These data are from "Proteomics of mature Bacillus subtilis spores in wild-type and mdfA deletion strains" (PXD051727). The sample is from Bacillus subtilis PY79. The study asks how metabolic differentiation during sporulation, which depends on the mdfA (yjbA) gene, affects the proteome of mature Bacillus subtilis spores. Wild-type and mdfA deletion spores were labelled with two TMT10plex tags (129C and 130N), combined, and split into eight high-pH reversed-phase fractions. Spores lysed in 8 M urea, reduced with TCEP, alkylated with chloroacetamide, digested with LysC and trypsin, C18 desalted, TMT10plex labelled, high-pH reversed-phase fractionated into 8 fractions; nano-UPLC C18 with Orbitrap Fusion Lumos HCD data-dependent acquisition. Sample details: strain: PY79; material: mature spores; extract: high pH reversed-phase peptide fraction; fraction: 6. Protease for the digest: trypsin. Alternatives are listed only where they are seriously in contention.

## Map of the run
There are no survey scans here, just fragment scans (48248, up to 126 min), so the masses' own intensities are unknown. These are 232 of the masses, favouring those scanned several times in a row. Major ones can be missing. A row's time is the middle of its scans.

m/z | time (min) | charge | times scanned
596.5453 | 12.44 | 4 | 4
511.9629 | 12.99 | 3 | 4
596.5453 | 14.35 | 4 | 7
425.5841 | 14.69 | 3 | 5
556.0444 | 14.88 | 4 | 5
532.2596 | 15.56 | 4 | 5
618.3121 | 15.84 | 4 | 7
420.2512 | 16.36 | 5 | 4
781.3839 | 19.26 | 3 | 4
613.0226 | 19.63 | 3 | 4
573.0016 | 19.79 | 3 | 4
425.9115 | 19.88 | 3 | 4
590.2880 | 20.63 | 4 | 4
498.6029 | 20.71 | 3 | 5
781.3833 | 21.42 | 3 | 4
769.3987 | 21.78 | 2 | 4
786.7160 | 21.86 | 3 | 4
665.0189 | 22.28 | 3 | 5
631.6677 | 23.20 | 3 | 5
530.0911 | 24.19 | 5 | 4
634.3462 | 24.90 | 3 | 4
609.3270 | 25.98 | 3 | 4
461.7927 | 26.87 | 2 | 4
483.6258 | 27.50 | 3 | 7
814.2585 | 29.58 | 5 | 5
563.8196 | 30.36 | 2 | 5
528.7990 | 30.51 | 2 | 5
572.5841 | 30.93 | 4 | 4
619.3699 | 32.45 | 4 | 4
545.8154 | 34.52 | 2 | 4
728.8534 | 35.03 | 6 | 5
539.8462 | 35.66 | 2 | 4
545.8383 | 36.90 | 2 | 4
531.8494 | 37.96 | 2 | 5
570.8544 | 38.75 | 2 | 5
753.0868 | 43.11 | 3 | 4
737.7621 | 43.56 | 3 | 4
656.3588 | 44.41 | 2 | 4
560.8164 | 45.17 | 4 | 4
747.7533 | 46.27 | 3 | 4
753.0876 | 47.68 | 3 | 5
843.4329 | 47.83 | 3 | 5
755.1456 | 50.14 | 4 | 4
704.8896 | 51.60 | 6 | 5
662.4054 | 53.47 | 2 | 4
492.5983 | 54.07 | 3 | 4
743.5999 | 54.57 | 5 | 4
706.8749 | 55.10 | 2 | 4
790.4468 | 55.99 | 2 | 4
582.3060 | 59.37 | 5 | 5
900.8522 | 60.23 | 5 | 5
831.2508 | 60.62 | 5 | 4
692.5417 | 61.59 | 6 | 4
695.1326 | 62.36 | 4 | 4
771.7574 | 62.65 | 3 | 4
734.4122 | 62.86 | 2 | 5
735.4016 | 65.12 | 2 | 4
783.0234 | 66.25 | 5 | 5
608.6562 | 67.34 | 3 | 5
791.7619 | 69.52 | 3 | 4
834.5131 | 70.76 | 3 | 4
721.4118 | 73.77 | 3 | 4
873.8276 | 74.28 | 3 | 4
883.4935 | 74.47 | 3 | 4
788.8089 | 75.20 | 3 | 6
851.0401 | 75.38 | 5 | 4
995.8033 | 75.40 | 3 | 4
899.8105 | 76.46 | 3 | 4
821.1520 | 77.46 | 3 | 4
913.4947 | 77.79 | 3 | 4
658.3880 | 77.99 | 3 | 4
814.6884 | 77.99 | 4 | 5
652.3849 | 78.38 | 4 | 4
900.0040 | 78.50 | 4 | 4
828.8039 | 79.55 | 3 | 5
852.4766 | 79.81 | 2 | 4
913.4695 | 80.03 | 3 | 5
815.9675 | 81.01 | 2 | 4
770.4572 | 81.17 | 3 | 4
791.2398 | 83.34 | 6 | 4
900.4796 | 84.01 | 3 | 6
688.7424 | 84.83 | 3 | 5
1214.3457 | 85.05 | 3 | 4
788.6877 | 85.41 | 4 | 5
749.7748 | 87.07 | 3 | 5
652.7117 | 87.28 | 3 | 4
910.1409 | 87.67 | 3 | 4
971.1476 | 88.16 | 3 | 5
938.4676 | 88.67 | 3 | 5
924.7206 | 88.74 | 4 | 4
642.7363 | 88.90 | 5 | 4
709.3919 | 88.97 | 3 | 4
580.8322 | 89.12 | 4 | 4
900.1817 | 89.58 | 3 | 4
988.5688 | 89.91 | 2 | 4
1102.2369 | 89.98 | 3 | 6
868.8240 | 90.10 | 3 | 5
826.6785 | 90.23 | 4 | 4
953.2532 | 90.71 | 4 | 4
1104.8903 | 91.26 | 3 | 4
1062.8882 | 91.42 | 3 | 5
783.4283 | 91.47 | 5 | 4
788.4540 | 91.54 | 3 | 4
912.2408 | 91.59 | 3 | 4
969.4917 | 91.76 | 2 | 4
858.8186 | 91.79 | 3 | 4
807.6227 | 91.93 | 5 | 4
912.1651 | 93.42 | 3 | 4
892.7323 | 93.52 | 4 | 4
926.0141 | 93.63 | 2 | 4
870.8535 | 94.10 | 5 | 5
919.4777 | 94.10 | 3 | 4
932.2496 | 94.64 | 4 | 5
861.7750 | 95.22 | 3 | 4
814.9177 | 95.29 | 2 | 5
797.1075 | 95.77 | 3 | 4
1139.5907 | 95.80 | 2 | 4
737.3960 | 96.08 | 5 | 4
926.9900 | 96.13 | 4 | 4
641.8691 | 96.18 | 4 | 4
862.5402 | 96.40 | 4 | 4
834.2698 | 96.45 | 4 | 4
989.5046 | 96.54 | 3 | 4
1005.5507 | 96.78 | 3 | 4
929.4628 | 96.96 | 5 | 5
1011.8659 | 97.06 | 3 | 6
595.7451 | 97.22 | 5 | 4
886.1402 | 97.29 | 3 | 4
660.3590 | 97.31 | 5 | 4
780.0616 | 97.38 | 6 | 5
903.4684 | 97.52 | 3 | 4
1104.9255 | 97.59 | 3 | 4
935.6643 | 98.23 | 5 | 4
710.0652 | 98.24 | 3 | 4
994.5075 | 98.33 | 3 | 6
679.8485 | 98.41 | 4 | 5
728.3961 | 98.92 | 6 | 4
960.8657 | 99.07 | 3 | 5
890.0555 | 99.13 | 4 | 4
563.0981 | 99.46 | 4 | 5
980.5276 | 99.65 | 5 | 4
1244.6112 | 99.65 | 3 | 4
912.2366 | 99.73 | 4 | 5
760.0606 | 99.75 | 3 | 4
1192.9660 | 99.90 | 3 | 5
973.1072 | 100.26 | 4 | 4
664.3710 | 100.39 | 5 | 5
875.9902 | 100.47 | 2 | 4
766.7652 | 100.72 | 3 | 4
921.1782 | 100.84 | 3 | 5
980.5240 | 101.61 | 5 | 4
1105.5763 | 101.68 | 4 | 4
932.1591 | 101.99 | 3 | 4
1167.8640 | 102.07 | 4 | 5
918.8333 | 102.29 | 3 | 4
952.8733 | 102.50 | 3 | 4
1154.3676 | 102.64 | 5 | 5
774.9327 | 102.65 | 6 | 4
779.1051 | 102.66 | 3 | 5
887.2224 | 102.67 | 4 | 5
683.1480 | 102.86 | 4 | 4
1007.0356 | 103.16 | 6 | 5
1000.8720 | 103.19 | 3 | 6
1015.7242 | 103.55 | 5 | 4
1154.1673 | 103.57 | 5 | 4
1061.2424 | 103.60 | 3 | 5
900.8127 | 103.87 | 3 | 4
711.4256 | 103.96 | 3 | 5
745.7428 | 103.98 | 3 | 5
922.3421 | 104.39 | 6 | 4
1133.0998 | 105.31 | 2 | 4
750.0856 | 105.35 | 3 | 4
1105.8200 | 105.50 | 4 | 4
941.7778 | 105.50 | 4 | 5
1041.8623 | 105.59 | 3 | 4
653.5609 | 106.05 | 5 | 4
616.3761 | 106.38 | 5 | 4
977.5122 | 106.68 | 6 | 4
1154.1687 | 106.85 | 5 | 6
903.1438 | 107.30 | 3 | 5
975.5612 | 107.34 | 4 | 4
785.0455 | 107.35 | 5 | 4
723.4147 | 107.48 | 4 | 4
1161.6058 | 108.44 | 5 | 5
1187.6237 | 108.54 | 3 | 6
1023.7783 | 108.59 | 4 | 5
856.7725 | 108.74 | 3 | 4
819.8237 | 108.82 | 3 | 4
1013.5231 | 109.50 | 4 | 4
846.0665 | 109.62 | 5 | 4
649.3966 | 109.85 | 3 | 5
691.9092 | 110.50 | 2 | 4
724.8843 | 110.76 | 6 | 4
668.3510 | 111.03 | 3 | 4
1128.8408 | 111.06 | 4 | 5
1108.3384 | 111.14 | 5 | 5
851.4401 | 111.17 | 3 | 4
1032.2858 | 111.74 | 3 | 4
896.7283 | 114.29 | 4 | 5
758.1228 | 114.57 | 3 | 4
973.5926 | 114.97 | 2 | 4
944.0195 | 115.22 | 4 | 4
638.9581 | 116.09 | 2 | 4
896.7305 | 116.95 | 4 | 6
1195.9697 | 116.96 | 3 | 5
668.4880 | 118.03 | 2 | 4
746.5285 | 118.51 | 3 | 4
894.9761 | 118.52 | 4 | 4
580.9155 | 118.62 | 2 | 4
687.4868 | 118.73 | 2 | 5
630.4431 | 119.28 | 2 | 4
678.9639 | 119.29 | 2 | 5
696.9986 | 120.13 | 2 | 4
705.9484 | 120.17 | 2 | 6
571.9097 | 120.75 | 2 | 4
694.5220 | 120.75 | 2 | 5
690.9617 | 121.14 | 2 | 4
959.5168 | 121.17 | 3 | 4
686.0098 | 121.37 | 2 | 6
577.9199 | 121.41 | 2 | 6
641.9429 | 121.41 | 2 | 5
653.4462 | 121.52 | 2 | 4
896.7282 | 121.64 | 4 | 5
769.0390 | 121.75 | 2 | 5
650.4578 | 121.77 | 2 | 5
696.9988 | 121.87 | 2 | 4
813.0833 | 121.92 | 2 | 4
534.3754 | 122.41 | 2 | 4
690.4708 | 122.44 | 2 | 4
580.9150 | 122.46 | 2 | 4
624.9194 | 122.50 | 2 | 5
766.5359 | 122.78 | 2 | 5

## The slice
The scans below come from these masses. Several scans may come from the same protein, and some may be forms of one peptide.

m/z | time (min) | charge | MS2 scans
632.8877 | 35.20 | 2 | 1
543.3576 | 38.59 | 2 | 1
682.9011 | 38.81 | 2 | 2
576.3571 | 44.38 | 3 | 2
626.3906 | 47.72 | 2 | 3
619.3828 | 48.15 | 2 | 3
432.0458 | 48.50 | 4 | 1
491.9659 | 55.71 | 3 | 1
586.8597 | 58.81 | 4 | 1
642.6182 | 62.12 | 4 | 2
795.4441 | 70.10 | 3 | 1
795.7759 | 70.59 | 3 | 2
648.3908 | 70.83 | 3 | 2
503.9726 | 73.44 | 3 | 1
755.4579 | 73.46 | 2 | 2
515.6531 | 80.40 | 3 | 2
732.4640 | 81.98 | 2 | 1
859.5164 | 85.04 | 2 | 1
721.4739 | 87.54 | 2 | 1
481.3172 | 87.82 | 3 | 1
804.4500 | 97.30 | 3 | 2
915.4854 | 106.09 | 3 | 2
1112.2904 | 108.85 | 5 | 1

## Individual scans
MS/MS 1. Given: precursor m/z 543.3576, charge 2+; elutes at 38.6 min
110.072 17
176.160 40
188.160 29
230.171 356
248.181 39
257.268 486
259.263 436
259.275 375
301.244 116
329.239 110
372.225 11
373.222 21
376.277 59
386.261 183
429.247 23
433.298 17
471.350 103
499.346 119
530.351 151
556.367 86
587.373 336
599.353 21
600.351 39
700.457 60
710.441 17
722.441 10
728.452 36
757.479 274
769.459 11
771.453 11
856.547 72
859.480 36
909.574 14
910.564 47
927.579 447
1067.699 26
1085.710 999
Best candidate: (+229.16)-VGIGPGK(+229.16)
Conf.: confident
From: GMP reductase (guaC, O05269)
Annotation: [(230.171, "tag ion"), (301.244, "a1"), (329.239, "b1"), (376.277, "y1"), (386.261, "b2"), (433.298, "y2"), (471.350, "a3"), (499.346, "b3"), (530.351, "y3"), (556.367, "b4"), (587.373, "y4"), (700.457, "y5"), (710.441, "b6"), (757.479, "y6"), (1085.710, "p")]

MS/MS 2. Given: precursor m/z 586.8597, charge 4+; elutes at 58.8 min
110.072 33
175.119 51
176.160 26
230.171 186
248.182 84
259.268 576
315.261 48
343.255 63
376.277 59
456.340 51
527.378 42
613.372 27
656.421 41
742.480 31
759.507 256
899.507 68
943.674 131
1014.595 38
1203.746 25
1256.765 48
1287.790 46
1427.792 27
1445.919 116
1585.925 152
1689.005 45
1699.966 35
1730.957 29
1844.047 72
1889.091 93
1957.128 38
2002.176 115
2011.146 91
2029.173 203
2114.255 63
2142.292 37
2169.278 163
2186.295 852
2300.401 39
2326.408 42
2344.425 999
Best candidate: (+229.16)-LIAEQDK(+229.16)LTDNLK(+229.16)R
Conf.: confident
From: Uncharacterized protein YdcI (ydcI, O31489)
Annotation: [(175.119, "y1"), (230.171, "tag ion"), (315.261, "a1"), (343.255, "b1"), (456.340, "b2"), (527.378, "b3"), (656.421, "b4"), (742.480, "y4-NH3"), (759.507, "y4"), (899.507, "b6"), (1256.765, "b7"), (1445.919, "y8"), (1585.925, "b10"), (1689.005, "y10"), (1699.966, "b11"), (1889.091, "y12"), (2002.176, "y13"), (2344.425, "p")]

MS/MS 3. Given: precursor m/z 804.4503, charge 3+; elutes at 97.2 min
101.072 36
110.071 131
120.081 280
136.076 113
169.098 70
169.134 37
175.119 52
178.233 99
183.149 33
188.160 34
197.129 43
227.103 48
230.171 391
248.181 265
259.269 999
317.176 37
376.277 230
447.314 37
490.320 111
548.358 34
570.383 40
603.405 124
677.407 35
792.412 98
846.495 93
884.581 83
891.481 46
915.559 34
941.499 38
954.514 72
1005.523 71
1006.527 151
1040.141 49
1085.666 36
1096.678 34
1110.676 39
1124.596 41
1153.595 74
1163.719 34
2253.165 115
Best candidate: (+229.16)-FQGTEVGGFFPEPAILNK(+229.16) isolated at M+2
Conf.: fairly confident
From: Inosose dehydratase (iolE, P42416)
Annotation: [(101.072, "imm. Q"), (120.081, "imm. F"), (230.171, "tag ion"), (376.277, "y1"), (490.320, "y2"), (603.405, "y3"), (792.412, "b5"), (884.581, "y6"), (891.481, "b6"), (1005.523, "b8"), (1006.527, "b8 M+1"), (1110.676, "y8")]

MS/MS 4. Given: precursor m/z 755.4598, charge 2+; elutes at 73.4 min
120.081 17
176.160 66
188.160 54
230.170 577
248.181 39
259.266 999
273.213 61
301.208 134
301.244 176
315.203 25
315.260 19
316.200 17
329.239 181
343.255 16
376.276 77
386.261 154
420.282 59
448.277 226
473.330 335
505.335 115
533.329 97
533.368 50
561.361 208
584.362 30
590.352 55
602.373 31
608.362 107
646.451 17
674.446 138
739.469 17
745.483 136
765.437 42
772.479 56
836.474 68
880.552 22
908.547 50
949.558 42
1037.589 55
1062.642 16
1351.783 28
Best candidate: (+229.16)-AFIIAYEPK(+229.16)
Conf.: confident
From: UPF0316 protein YebE (yebE, O34624)
Annotation: [(120.081, "imm. F"), (230.170, "tag ion"), (273.213, "a1"), (301.208, "b1"), (376.276, "y1"), (420.282, "a2"), (448.277, "b2"), (473.330, "y2"), (533.368, "a3"), (561.361, "b3"), (584.362, "y3-H2O"), (602.373, "y3"), (646.451, "a4"), (674.446, "b4"), (745.483, "b5"), (765.437, "y4"), (836.474, "y5"), (880.552, "a6"), (908.547, "b6"), (949.558, "y6"), (1037.589, "b7"), (1062.642, "y7")]

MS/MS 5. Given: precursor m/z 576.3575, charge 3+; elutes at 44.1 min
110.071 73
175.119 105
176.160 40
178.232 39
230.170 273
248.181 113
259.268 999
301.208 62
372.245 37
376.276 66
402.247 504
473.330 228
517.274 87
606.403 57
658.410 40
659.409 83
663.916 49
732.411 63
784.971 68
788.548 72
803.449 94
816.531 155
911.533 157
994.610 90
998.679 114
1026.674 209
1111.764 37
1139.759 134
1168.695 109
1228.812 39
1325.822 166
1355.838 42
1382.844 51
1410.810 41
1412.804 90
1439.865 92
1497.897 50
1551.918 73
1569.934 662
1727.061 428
Best candidate: (+229.16)-AASK(+229.16)PIIADGGIR
Conf.: confident
From: GMP reductase (guaC, O05269)
Annotation: [(175.119, "y1"), (230.170, "tag ion"), (301.208, "b1"), (372.245, "b2"), (402.247, "y4"), (517.274, "y5"), (816.531, "b4"), (911.533, "y9"), (998.679, "a6"), (1026.674, "b6"), (1111.764, "a7"), (1139.759, "b7"), (1325.822, "b9"), (1382.844, "b10"), (1439.865, "b11"), (1727.061, "p")]

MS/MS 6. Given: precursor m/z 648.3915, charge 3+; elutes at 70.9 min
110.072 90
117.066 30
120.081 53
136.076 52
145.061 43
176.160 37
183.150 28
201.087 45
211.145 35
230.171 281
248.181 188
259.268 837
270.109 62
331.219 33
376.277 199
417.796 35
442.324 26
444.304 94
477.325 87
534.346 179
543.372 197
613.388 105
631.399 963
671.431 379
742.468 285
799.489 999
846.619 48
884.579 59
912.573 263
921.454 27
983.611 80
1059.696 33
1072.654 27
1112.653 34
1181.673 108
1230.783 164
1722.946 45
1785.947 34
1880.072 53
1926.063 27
Best candidate: (+229.16)-TLVQAGLAESLPGTK(+229.16)
Conf.: confident
From: Putative HTH-type transcriptional regulator YwgB (ywgB, P71047)
Annotation: [(183.150, "LP-CO internal"), (201.087, "AE internal"), (211.145, "LP internal"), (230.171, "tag ion"), (331.219, "b1"), (376.277, "y1"), (444.304, "b2"), (477.325, "y2"), (534.346, "y3"), (543.372, "b3"), (613.388, "y4-H2O"), (631.399, "y4"), (671.431, "b4"), (742.468, "b5"), (799.489, "b6"), (884.579, "a7"), (912.573, "b7"), (983.611, "b8"), (1112.653, "b9"), (1181.673, "b10-H2O")]

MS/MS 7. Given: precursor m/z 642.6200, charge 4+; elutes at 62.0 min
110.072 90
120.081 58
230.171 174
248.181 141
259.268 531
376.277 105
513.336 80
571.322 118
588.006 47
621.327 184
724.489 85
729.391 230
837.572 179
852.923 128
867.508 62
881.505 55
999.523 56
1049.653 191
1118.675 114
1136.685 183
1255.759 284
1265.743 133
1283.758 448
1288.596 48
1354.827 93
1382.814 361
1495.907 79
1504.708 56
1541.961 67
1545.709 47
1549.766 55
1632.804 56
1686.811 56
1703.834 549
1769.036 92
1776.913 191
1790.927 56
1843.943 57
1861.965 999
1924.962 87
Best candidate: (+229.16)-K(+229.16)HLPDSFVIAGNVGTPEAVR isolated at M+2
Conf.: confident
From: GMP reductase (guaC, O05269)
Annotation: [(110.072, "imm. H"), (120.081, "imm. F"), (230.171, "tag ion"), (571.322, "y5"), (724.489, "b2"), (729.391, "y7"), (837.572, "b3"), (999.523, "y10"), (1049.653, "b5"), (1118.675, "b6-H2O"), (1136.685, "b6"), (1255.759, "a7"), (1265.743, "b7-H2O"), (1283.758, "b7"), (1354.827, "a8"), (1382.814, "b8"), (1495.907, "b9")]

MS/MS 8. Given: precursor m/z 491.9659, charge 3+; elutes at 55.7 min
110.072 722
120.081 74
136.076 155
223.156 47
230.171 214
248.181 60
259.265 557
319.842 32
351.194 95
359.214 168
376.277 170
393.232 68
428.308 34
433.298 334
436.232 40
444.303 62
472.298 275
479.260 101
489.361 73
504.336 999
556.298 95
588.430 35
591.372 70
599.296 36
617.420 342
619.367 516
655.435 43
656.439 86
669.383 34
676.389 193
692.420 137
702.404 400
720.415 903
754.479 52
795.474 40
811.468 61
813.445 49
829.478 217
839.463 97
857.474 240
Best candidate: (+229.16)-EIFTHIAGK(+229.16)
Conf.: confident
From: tRNA dimethylallyltransferase (miaA, O31795)
Annotation: [(110.072, "imm. H"), (120.081, "imm. F"), (230.171, "tag ion"), (359.214, "b1"), (376.277, "y1"), (433.298, "y2"), (444.303, "a2"), (472.298, "b2"), (504.336, "y3"), (591.372, "a3"), (617.420, "y4"), (619.367, "b3"), (692.420, "a4"), (702.404, "b4-H2O"), (720.415, "b4"), (754.479, "y5"), (829.478, "a5"), (839.463, "b5-H2O"), (857.474, "b5")]

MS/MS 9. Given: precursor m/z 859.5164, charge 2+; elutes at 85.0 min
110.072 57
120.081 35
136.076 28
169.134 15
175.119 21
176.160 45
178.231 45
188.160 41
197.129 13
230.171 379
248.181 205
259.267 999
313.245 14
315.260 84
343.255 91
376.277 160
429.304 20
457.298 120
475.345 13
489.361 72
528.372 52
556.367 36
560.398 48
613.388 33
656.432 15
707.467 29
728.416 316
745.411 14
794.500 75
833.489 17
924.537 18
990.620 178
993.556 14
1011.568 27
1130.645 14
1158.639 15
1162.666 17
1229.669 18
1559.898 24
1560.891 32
Best candidate: (+229.16)-LNVGDPVSFALK(+229.16)
Conf.: confident
From: Methylthioribose transporter (mtrA, Q797A7)
Annotation: [(120.081, "imm. F"), (169.134, "PV-CO internal"), (197.129, "PV internal"), (230.171, "tag ion"), (315.260, "a1"), (343.255, "b1"), (376.277, "y1"), (429.304, "a2"), (457.298, "b2"), (489.361, "y2"), (528.372, "a3"), (556.367, "b3"), (560.398, "y3"), (613.388, "b4"), (707.467, "y4"), (728.416, "b5"), (794.500, "y5"), (924.537, "b7"), (990.620, "y7"), (993.556, "b8-H2O"), (1011.568, "b8"), (1130.645, "a9"), (1158.639, "b9"), (1162.666, "y9"), (1229.669, "b10")]

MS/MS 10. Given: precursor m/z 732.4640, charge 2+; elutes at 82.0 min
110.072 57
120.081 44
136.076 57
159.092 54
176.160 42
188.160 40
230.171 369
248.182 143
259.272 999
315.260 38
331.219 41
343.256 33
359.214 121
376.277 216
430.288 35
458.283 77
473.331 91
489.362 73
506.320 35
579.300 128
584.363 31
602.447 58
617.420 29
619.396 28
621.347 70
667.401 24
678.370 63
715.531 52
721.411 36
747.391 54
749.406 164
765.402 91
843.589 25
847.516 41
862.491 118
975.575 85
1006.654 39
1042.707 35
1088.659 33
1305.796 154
Best candidate: (+229.16)-EVYQLLLK(+229.16)
Conf.: confident
From: Inosose dehydratase (iolE, P42416)
Annotation: [(136.076, "imm. Y"), (230.171, "tag ion"), (331.219, "a1"), (359.214, "b1"), (376.277, "y1"), (430.288, "a2"), (458.283, "b2"), (489.362, "y2"), (602.447, "y3"), (621.347, "b3"), (715.531, "y4"), (721.411, "a4"), (749.406, "b4"), (843.589, "y5"), (862.491, "b5"), (975.575, "b6"), (1006.654, "y6"), (1088.659, "b7")]

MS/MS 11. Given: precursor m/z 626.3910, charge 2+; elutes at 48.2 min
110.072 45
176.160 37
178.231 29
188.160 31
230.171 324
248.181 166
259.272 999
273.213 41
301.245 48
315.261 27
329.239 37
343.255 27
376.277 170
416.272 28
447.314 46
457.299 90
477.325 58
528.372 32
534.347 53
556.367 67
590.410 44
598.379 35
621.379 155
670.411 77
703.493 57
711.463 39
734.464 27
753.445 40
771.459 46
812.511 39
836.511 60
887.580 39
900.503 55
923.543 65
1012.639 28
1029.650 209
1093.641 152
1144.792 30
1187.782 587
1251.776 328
Best candidate: (+229.16)-VSPSYLK(+229.16)
Conf.: tentative
From: Putative HTH-type transcriptional regulator YwgB (ywgB, P71047), if the peptide is right
Annotation: [(230.171, "tag ion"), (301.245, "a1"), (329.239, "b1"), (376.277, "y1"), (416.272, "b2"), (836.511, "y5"), (923.543, "y6"), (1251.776, "p")]
Likely interfering peptide: (+229.16)-INVNTENQISSAK(+229.16)/3 at m/z 626.02, with y2 447.314, b2 457.299, y3 534.347, b3 556.367, y4 621.379, b4 670.411, y5 734.464, b5 771.459, b6 900.503

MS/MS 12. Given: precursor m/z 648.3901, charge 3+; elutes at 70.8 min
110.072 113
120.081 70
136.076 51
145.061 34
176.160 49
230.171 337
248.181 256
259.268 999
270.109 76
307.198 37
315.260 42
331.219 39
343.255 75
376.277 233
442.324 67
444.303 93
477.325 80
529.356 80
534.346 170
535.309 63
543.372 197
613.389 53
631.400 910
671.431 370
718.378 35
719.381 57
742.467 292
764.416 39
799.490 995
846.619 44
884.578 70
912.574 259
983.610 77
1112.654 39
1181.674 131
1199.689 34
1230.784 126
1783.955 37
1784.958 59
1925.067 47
Same precursor as scan 6 and at about the same time. Shared peaks include scan 6's b6, b7, b8, b9, y1, y2, y3 and y4.
Best candidate: (+229.16)-TLVQAGLAESLPGTK(+229.16)
Conf.: confident
From: Putative HTH-type transcriptional regulator YwgB (ywgB, P71047)
Annotation: [(230.171, "tag ion"), (307.198, "y4-H2O^2+"), (331.219, "b1"), (376.277, "y1"), (444.303, "b2"), (477.325, "y2"), (534.346, "y3"), (543.372, "b3"), (613.389, "y4-H2O"), (631.400, "y4"), (671.431, "b4"), (742.467, "b5"), (799.490, "b6"), (884.578, "a7"), (912.574, "b7"), (983.610, "b8"), (1112.654, "b9"), (1181.674, "b10-H2O"), (1199.689, "b10")]

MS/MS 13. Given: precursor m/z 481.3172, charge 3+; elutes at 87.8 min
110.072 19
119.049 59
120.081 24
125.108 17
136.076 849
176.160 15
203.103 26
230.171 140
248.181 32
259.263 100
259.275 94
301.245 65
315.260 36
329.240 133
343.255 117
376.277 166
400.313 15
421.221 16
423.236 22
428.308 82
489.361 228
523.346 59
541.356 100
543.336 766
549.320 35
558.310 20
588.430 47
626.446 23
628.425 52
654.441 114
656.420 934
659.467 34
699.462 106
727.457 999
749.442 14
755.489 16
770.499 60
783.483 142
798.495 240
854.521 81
Best candidate: (+229.16)-IPTLEAVLK(+229.16)
Conf.: confident
From: Putative glycerophosphodiester phosphodiesterase YhdW (yhdW, O07592)
Annotation: [(230.171, "tag ion"), (315.260, "a1"), (343.255, "b1"), (376.277, "y1"), (489.361, "y2"), (523.346, "b3-H2O"), (541.356, "b3"), (588.430, "y3"), (626.446, "a4"), (654.441, "b4"), (659.467, "y4"), (755.489, "a5"), (770.499, "y5-H2O"), (783.483, "b5"), (854.521, "b6")]

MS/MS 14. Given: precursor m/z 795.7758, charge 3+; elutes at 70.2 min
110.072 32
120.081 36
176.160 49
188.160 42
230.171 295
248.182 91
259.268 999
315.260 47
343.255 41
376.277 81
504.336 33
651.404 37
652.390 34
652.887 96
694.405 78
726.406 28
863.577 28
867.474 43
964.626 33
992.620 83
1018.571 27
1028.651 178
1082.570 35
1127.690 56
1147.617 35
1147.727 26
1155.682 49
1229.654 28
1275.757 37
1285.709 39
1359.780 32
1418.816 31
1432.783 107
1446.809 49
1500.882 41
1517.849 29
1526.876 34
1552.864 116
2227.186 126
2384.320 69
Best candidate: (+229.16)-LYK(+229.16)EYFGSASEFQK(+229.16) isolated at M+1
Conf.: confident
From: GMP reductase (guaC, O05269)
Annotation: [(120.081, "imm. F"), (230.171, "tag ion"), (315.260, "a1"), (343.255, "b1"), (376.277, "y1"), (504.336, "y2"), (651.404, "y3"), (863.577, "b3"), (867.474, "y5"), (964.626, "a4"), (992.620, "b4"), (1082.570, "y8"), (1127.690, "a5"), (1155.682, "b5"), (1359.780, "b7"), (1418.816, "a8"), (1446.809, "b8"), (1517.849, "b9"), (2384.320, "p")]

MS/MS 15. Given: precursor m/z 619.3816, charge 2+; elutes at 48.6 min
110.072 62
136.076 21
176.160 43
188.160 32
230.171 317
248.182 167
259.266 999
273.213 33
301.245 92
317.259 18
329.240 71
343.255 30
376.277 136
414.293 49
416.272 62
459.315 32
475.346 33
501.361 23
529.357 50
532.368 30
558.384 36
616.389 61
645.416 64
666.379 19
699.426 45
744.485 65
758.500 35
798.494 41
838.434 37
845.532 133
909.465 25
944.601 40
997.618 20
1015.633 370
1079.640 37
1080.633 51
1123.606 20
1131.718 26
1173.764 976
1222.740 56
Best candidate: (+229.16)-VSLSM(+15.99)VK(+229.16)
Conf.: fairly confident
From: Uncharacterized protein YdcI (ydcI, O31489)
Annotation: [(230.171, "tag ion"), (301.245, "a1"), (329.240, "b1"), (376.277, "y1"), (416.272, "b2"), (475.346, "y2"), (501.361, "a3"), (529.357, "b3"), (558.384, "y3-CH4SO"), (616.389, "b4"), (645.416, "y4-CH4SO"), (699.426, "b5-CH4SO"), (758.500, "y5-CH4SO"), (798.494, "b6-CH4SO"), (845.532, "y6-CH4SO")]

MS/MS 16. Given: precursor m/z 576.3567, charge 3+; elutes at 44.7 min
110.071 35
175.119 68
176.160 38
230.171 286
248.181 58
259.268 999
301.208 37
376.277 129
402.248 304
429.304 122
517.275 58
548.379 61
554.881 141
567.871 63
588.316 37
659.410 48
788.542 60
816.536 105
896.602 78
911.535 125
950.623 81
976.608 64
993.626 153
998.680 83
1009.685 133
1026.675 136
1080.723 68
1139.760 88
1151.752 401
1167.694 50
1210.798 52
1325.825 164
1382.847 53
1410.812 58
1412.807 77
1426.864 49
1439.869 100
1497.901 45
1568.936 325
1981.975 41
The same precursor as scan 5. Recurring here: scan 5's b7, b9, b10, b11, y1, y4, y5 and y9.
Best candidate: (+229.16)-AASK(+229.16)PIIADGGIR
Conf.: confident
From: GMP reductase (guaC, O05269)
Annotation: [(175.119, "y1"), (230.171, "tag ion"), (301.208, "b1"), (402.248, "y4"), (517.275, "y5"), (588.316, "y6"), (788.542, "a4"), (816.536, "b4"), (911.535, "y9"), (998.680, "a6"), (1026.675, "b6"), (1139.760, "b7"), (1210.798, "b8"), (1325.825, "b9"), (1382.847, "b10"), (1426.864, "y12"), (1439.869, "b11")]

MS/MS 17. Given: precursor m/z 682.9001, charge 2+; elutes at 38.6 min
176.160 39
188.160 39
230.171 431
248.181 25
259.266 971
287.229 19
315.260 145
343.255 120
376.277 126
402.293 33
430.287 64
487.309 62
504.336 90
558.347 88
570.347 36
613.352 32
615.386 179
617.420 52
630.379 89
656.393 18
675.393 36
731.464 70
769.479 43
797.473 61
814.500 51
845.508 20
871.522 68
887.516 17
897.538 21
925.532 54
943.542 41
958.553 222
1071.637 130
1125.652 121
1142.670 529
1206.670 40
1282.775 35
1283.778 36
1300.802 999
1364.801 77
Best candidate: (+229.16)-ISGM(+15.99)NLQK(+229.16)
Conf.: fairly confident
From: Uncharacterized membrane protein YmfM (ymfM, O31771)
Annotation: [(230.171, "tag ion"), (315.260, "a1"), (343.255, "b1"), (376.277, "y1"), (402.293, "a2"), (430.287, "b2"), (487.309, "b3"), (504.336, "y2"), (570.347, "b4-CH4SO"), (617.420, "y3"), (731.464, "y4"), (797.473, "b6-CH4SO"), (814.500, "y5-CH4SO"), (871.522, "y6-CH4SO"), (925.532, "b7-CH4SO"), (958.553, "y7-CH4SO"), (1364.801, "p")]

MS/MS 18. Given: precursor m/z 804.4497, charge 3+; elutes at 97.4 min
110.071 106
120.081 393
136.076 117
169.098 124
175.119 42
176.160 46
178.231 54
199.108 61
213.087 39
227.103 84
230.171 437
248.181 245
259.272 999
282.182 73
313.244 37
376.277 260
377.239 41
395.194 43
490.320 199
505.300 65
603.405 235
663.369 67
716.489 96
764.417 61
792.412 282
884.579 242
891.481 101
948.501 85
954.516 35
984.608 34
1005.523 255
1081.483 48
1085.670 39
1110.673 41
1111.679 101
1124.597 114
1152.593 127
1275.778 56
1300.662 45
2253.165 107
Best candidate: (+229.16)-FQGTEVGGFFPEPAILNK(+229.16) isolated at M+2
Conf.: confident
From: Inosose dehydratase (iolE, P42416)
Annotation: [(120.081, "imm. F"), (169.098, "PA internal"), (199.108, "PE-CO internal"), (227.103, "PE internal"), (230.171, "tag ion"), (282.182, "PAI internal"), (376.277, "y1"), (377.239, "b1"), (395.194, "PEPA internal"), (490.320, "y2"), (505.300, "b2"), (603.405, "y3"), (663.369, "b4"), (716.489, "y4"), (764.417, "a5"), (792.412, "b5"), (884.579, "y6"), (891.481, "b6"), (948.501, "b7"), (1005.523, "b8"), (1110.673, "y8"), (1111.679, "y8 M+1"), (1124.597, "a9"), (1152.593, "b9")]

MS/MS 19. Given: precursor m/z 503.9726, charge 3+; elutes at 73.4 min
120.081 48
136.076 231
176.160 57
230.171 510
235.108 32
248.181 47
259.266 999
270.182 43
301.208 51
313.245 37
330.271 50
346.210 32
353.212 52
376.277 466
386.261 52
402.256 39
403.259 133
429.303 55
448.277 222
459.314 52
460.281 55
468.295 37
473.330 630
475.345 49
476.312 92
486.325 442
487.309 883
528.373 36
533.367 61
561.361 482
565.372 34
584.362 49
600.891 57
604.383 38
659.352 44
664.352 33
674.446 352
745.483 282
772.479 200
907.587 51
Same neutral mass as scan 4, in a different charge state and at about the same time. The peaks in common include scan 4's b1, b2, b3, b4, b5, y1 and y2.
Best candidate: (+229.16)-AFIIAYEPK(+229.16)
Conf.: confident
From: UPF0316 protein YebE (yebE, O34624)
Annotation: [(120.081, "imm. F"), (136.076, "imm. Y"), (230.171, "tag ion"), (235.108, "AY internal"), (301.208, "b1"), (376.277, "y1"), (448.277, "b2"), (473.330, "y2"), (533.367, "a3"), (561.361, "b3"), (584.362, "y3-H2O"), (674.446, "b4"), (745.483, "b5")]

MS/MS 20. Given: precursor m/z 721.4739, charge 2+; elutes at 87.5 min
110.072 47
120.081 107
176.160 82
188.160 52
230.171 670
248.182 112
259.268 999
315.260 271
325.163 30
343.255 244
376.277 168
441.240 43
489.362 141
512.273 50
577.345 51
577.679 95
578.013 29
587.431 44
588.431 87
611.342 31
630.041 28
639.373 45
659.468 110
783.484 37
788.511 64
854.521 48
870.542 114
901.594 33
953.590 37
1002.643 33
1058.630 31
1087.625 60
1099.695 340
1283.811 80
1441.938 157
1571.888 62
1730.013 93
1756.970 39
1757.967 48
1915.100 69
The same neutral mass as scan 13, in a different charge state and at about the same time. The peaks in common include scan 13's b1, b5, b6, y1, y2, y3 and y4.
Best candidate: (+229.16)-IPTLEAVLK(+229.16)
Conf.: confident
From: Putative glycerophosphodiester phosphodiesterase YhdW (yhdW, O07592)
Annotation: [(230.171, "tag ion"), (315.260, "a1"), (343.255, "b1"), (376.277, "y1"), (489.362, "y2"), (512.273, "PTLEA internal"), (588.431, "y3"), (611.342, "PTLEAV internal"), (659.468, "y4"), (783.484, "b5"), (788.511, "y5"), (854.521, "b6"), (901.594, "y6"), (953.590, "b7"), (1002.643, "y7"), (1099.695, "y8"), (1441.938, "p")]

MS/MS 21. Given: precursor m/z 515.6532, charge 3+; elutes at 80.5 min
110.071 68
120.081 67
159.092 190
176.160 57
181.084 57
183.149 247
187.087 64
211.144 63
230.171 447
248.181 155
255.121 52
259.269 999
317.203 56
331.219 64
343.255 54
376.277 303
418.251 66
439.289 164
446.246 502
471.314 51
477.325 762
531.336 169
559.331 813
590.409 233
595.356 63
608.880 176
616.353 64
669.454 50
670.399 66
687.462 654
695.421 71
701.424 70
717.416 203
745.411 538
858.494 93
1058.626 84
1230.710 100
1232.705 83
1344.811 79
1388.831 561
Best candidate: (+229.16)-SEIWIPITK(+229.16)
Conf.: confident
From: Uncharacterized HTH-type transcriptional regulator YdeE (ydeE, P96662)
Annotation: [(159.092, "imm. W"), (183.149, "IP-CO internal"), (211.144, "IP internal"), (230.171, "tag ion"), (317.203, "b1"), (376.277, "y1"), (418.251, "a2"), (446.246, "b2"), (477.325, "y2"), (531.336, "a3"), (559.331, "b3"), (590.409, "y3"), (669.454, "y4-H2O"), (687.462, "y4"), (717.416, "a4"), (745.411, "b4"), (858.494, "b5")]

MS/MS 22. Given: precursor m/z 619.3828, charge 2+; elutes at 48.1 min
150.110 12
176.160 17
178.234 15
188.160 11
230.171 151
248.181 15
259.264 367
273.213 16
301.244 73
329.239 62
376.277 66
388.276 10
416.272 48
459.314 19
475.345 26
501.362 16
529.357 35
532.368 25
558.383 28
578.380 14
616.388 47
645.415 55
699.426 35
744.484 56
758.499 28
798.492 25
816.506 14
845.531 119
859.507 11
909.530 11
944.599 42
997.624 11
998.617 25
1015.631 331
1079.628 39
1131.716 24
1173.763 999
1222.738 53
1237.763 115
Same precursor as scan 15. Recurring here: that scan's b1, b2, b3, b4, y1 and y2.
Best candidate: (+229.16)-VSLSM(+15.99)VK(+229.16)
Conf.: fairly confident
From: Uncharacterized protein YdcI (ydcI, O31489)
Annotation: [(230.171, "tag ion"), (301.244, "a1"), (329.239, "b1"), (376.277, "y1"), (388.276, "a2"), (416.272, "b2"), (475.345, "y2"), (501.362, "a3"), (529.357, "b3"), (558.383, "y3-CH4SO"), (616.388, "b4"), (645.415, "y4-CH4SO"), (699.426, "b5-CH4SO"), (758.499, "y5-CH4SO"), (798.492, "b6-CH4SO"), (845.531, "y6-CH4SO"), (909.530, "y6"), (1237.763, "p")]

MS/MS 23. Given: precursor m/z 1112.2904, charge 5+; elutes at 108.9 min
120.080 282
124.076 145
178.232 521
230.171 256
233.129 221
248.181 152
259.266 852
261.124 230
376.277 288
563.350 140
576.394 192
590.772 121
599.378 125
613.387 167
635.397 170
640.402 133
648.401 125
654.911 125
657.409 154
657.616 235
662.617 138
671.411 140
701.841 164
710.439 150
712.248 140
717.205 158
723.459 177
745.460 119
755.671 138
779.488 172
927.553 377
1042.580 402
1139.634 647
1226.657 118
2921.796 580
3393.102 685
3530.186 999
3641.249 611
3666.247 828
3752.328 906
Best candidate: none found

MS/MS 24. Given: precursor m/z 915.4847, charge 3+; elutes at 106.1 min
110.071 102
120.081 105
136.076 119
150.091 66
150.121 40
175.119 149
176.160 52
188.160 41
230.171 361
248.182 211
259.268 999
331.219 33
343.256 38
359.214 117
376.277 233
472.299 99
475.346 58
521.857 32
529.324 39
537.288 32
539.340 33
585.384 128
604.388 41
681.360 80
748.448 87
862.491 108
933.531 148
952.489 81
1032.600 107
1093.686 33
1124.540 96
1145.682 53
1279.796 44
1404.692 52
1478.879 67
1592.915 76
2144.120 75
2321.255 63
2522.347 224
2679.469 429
Best candidate: (+229.16)-ELLYNAVLIGLTM(+15.99)DRDTLYER isolated at M+1
Conf.: confident
From: tRNA dimethylallyltransferase (miaA, O31795)
Annotation: [(136.076, "imm. Y"), (175.119, "y1"), (230.171, "tag ion"), (331.219, "a1"), (359.214, "b1"), (472.299, "b2"), (585.384, "b3"), (681.360, "y5"), (748.448, "b4"), (862.491, "b5"), (933.531, "b6"), (952.489, "y7"), (1032.600, "b7"), (1145.682, "b8"), (2321.255, "y20-CH4SO")]

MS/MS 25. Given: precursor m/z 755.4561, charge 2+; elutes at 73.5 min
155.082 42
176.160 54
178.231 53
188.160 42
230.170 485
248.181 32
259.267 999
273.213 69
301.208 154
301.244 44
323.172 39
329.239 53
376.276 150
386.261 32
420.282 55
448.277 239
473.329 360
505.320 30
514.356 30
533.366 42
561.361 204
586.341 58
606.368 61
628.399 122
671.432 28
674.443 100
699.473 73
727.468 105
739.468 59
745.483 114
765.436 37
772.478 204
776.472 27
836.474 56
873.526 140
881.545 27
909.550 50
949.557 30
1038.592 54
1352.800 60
The same neutral mass as scan 19, at another charge and at about the same time. The peaks in common include that scan's b1, b2, b3, b4, b5, y1 and y2.
Best candidate: (+229.16)-AFIIAYEPK(+229.16)
Conf.: confident
From: UPF0316 protein YebE (yebE, O34624)
Annotation: [(230.170, "tag ion"), (273.213, "a1"), (301.208, "b1"), (376.276, "y1"), (420.282, "a2"), (448.277, "b2"), (473.329, "y2"), (533.366, "a3"), (561.361, "b3"), (674.443, "b4"), (727.468, "b5-H2O"), (745.483, "b5"), (765.436, "y4"), (836.474, "y5"), (949.557, "y6")]

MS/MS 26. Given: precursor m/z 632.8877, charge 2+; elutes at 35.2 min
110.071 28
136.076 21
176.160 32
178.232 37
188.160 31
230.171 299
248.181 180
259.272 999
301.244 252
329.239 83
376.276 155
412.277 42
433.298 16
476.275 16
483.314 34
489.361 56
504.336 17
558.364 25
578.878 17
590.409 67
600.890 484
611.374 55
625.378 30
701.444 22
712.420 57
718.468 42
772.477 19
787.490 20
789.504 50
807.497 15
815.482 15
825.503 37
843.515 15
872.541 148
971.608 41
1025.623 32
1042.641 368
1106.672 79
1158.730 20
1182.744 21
Best candidate: (+229.16)-VM(+15.99)AQTIK(+229.16)
Conf.: confident
From: Uncharacterized membrane protein YmfM (ymfM, O31771)
Annotation: [(230.171, "tag ion"), (301.244, "a1"), (329.239, "b1"), (376.276, "y1"), (412.277, "b2-CH4SO"), (476.275, "b2"), (483.314, "b3-CH4SO"), (489.361, "y2"), (590.409, "y3"), (600.890, "p-CH4SO^2+"), (611.374, "b4-CH4SO"), (701.444, "y4-NH3"), (712.420, "b5-CH4SO"), (718.468, "y4"), (772.477, "y5-NH3"), (789.504, "y5"), (825.503, "b6-CH4SO"), (872.541, "y6-CH4SO")]

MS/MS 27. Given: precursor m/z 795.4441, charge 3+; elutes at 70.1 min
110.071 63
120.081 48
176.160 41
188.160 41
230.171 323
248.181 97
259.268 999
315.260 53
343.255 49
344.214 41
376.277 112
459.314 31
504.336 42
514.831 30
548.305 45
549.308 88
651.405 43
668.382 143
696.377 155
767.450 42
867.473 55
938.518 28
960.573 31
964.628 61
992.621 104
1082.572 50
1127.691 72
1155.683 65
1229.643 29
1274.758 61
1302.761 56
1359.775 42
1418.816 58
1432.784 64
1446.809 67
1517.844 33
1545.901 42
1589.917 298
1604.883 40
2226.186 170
Best candidate: (+229.16)-LYK(+229.16)EYFGSASEFQK(+229.16)
Conf.: confident
From: GMP reductase (guaC, O05269)
Annotation: [(120.081, "imm. F"), (230.171, "tag ion"), (315.260, "a1"), (343.255, "b1"), (376.277, "y1"), (504.336, "y2"), (651.405, "y3"), (867.473, "y5"), (938.518, "y6"), (964.628, "a4"), (992.621, "b4"), (1082.572, "y8"), (1127.691, "a5"), (1155.683, "b5"), (1229.643, "y9"), (1274.758, "a6"), (1302.761, "b6"), (1359.775, "b7"), (1418.816, "a8"), (1446.809, "b8"), (1517.844, "b9"), (1604.883, "b10")]

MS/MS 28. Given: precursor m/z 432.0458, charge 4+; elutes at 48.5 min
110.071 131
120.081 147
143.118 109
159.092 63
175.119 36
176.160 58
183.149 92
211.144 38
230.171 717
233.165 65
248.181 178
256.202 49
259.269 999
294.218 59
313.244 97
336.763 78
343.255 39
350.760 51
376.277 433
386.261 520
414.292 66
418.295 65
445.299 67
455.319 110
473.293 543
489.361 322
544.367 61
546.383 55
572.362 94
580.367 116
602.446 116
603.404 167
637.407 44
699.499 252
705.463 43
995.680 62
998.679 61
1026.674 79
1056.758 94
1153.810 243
Best candidate: DK(+229.16)VPK(+229.16)PLLK(+229.16)
Conf.: confident
From: Uncharacterized protein YdcI (ydcI, O31489)
Annotation: [(230.171, "tag ion"), (376.277, "y1"), (418.295, "y7^3+"), (445.299, "a2"), (473.293, "b2"), (489.361, "y2"), (544.367, "a3"), (572.362, "b3"), (602.446, "y3"), (699.499, "y4"), (998.679, "a5"), (1026.674, "b5"), (1056.758, "y5"), (1153.810, "y6")]

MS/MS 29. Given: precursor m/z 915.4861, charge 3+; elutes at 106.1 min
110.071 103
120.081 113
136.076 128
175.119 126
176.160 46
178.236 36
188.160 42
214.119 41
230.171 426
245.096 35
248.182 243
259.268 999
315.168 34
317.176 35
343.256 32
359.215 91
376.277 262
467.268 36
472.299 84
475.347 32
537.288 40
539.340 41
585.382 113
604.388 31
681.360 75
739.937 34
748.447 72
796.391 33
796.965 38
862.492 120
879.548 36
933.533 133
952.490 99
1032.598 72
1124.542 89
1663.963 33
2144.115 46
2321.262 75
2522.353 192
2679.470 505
Best candidate: (+229.16)-ELLYNAVLIGLTM(+15.99)DRDTLYER isolated at M+1
Conf.: confident
From: tRNA dimethylallyltransferase (miaA, O31795)
Annotation: [(136.076, "imm. Y"), (175.119, "y1"), (230.171, "tag ion"), (359.215, "b1"), (472.299, "b2"), (585.382, "b3"), (681.360, "y5"), (748.447, "b4"), (796.391, "y6"), (862.492, "b5"), (933.533, "b6"), (952.490, "y7"), (1032.598, "b7"), (2321.262, "y20-CH4SO")]

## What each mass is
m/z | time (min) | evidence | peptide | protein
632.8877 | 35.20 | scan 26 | (+229.16)-VM(+15.99)AQTIK(+229.16) | ymfM
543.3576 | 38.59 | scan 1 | (+229.16)-VGIGPGK(+229.16) | guaC
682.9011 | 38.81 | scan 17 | (+229.16)-ISGM(+15.99)NLQK(+229.16) | ymfM
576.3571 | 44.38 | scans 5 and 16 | (+229.16)-AASK(+229.16)PIIADGGIR | guaC
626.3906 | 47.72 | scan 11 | (+229.16)-VSPSYLK(+229.16) (only a guess) | ywgB, if the peptide is right
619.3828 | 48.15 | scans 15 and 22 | (+229.16)-VSLSM(+15.99)VK(+229.16) | ydcI
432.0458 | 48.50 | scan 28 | DK(+229.16)VPK(+229.16)PLLK(+229.16) | ydcI
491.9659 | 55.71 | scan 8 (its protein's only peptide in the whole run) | (+229.16)-EIFTHIAGK(+229.16) | miaA (rests on one peptide)
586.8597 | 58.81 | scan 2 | (+229.16)-LIAEQDK(+229.16)LTDNLK(+229.16)R | ydcI
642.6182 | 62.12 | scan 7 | (+229.16)-K(+229.16)HLPDSFVIAGNVGTPEAVR isolated at M+2 | guaC
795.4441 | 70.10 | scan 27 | (+229.16)-LYK(+229.16)EYFGSASEFQK(+229.16) | guaC
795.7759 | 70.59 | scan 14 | (+229.16)-LYK(+229.16)EYFGSASEFQK(+229.16) isolated at M+1 | guaC
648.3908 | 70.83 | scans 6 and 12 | (+229.16)-TLVQAGLAESLPGTK(+229.16) | ywgB
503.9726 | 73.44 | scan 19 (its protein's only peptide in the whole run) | (+229.16)-AFIIAYEPK(+229.16) | yebE (rests on one peptide)
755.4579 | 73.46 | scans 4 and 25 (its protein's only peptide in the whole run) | (+229.16)-AFIIAYEPK(+229.16) | yebE (rests on one peptide)
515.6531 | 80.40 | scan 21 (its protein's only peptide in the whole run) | (+229.16)-SEIWIPITK(+229.16) | ydeE (rests on one peptide)
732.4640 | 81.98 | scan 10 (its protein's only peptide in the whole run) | (+229.16)-EVYQLLLK(+229.16) | iolE (rests on one peptide)
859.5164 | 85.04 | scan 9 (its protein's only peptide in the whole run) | (+229.16)-LNVGDPVSFALK(+229.16) | mtrA (rests on one peptide)
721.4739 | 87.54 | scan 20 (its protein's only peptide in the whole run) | (+229.16)-IPTLEAVLK(+229.16) | yhdW (rests on one peptide)
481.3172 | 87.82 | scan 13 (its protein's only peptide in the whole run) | (+229.16)-IPTLEAVLK(+229.16) | yhdW (rests on one peptide)
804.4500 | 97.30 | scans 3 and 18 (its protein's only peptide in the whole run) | (+229.16)-FQGTEVGGFFPEPAILNK(+229.16) isolated at M+2 | iolE (rests on one peptide)
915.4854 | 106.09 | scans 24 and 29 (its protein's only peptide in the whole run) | (+229.16)-ELLYNAVLIGLTM(+15.99)DRDTLYER isolated at M+1 | miaA (rests on one peptide)
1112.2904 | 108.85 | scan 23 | unlabelled | -

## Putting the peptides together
- Scans 1, 5, 7, 14, 16 and 27: 4 peptides of GMP reductase (guaC, O05269). These scans cover residues 136-155, 167-173, 199-211 and 250-263 of its 326 residues.
- Scans 2, 15, 22 and 28: 3 peptides of Uncharacterized protein YdcI (ydcI, O31489). These scans cover residues 77-90, 629-637 and 713-719 of its 719 residues.
- Scans 3, 10 and 18: 2 peptides of Inosose dehydratase (iolE, P42416). These scans cover residues 41-58 and 251-258 of its 297 residues.
- Scans 8, 24 and 29: 2 peptides of tRNA dimethylallyltransferase (miaA, O31795). These scans cover residues 189-209 and 303-311 of its 314 residues.
- Scans 17 and 26: 2 peptides of Uncharacterized membrane protein YmfM (ymfM, O31771). These scans cover residues 72-79 and 272-278 of its 288 residues.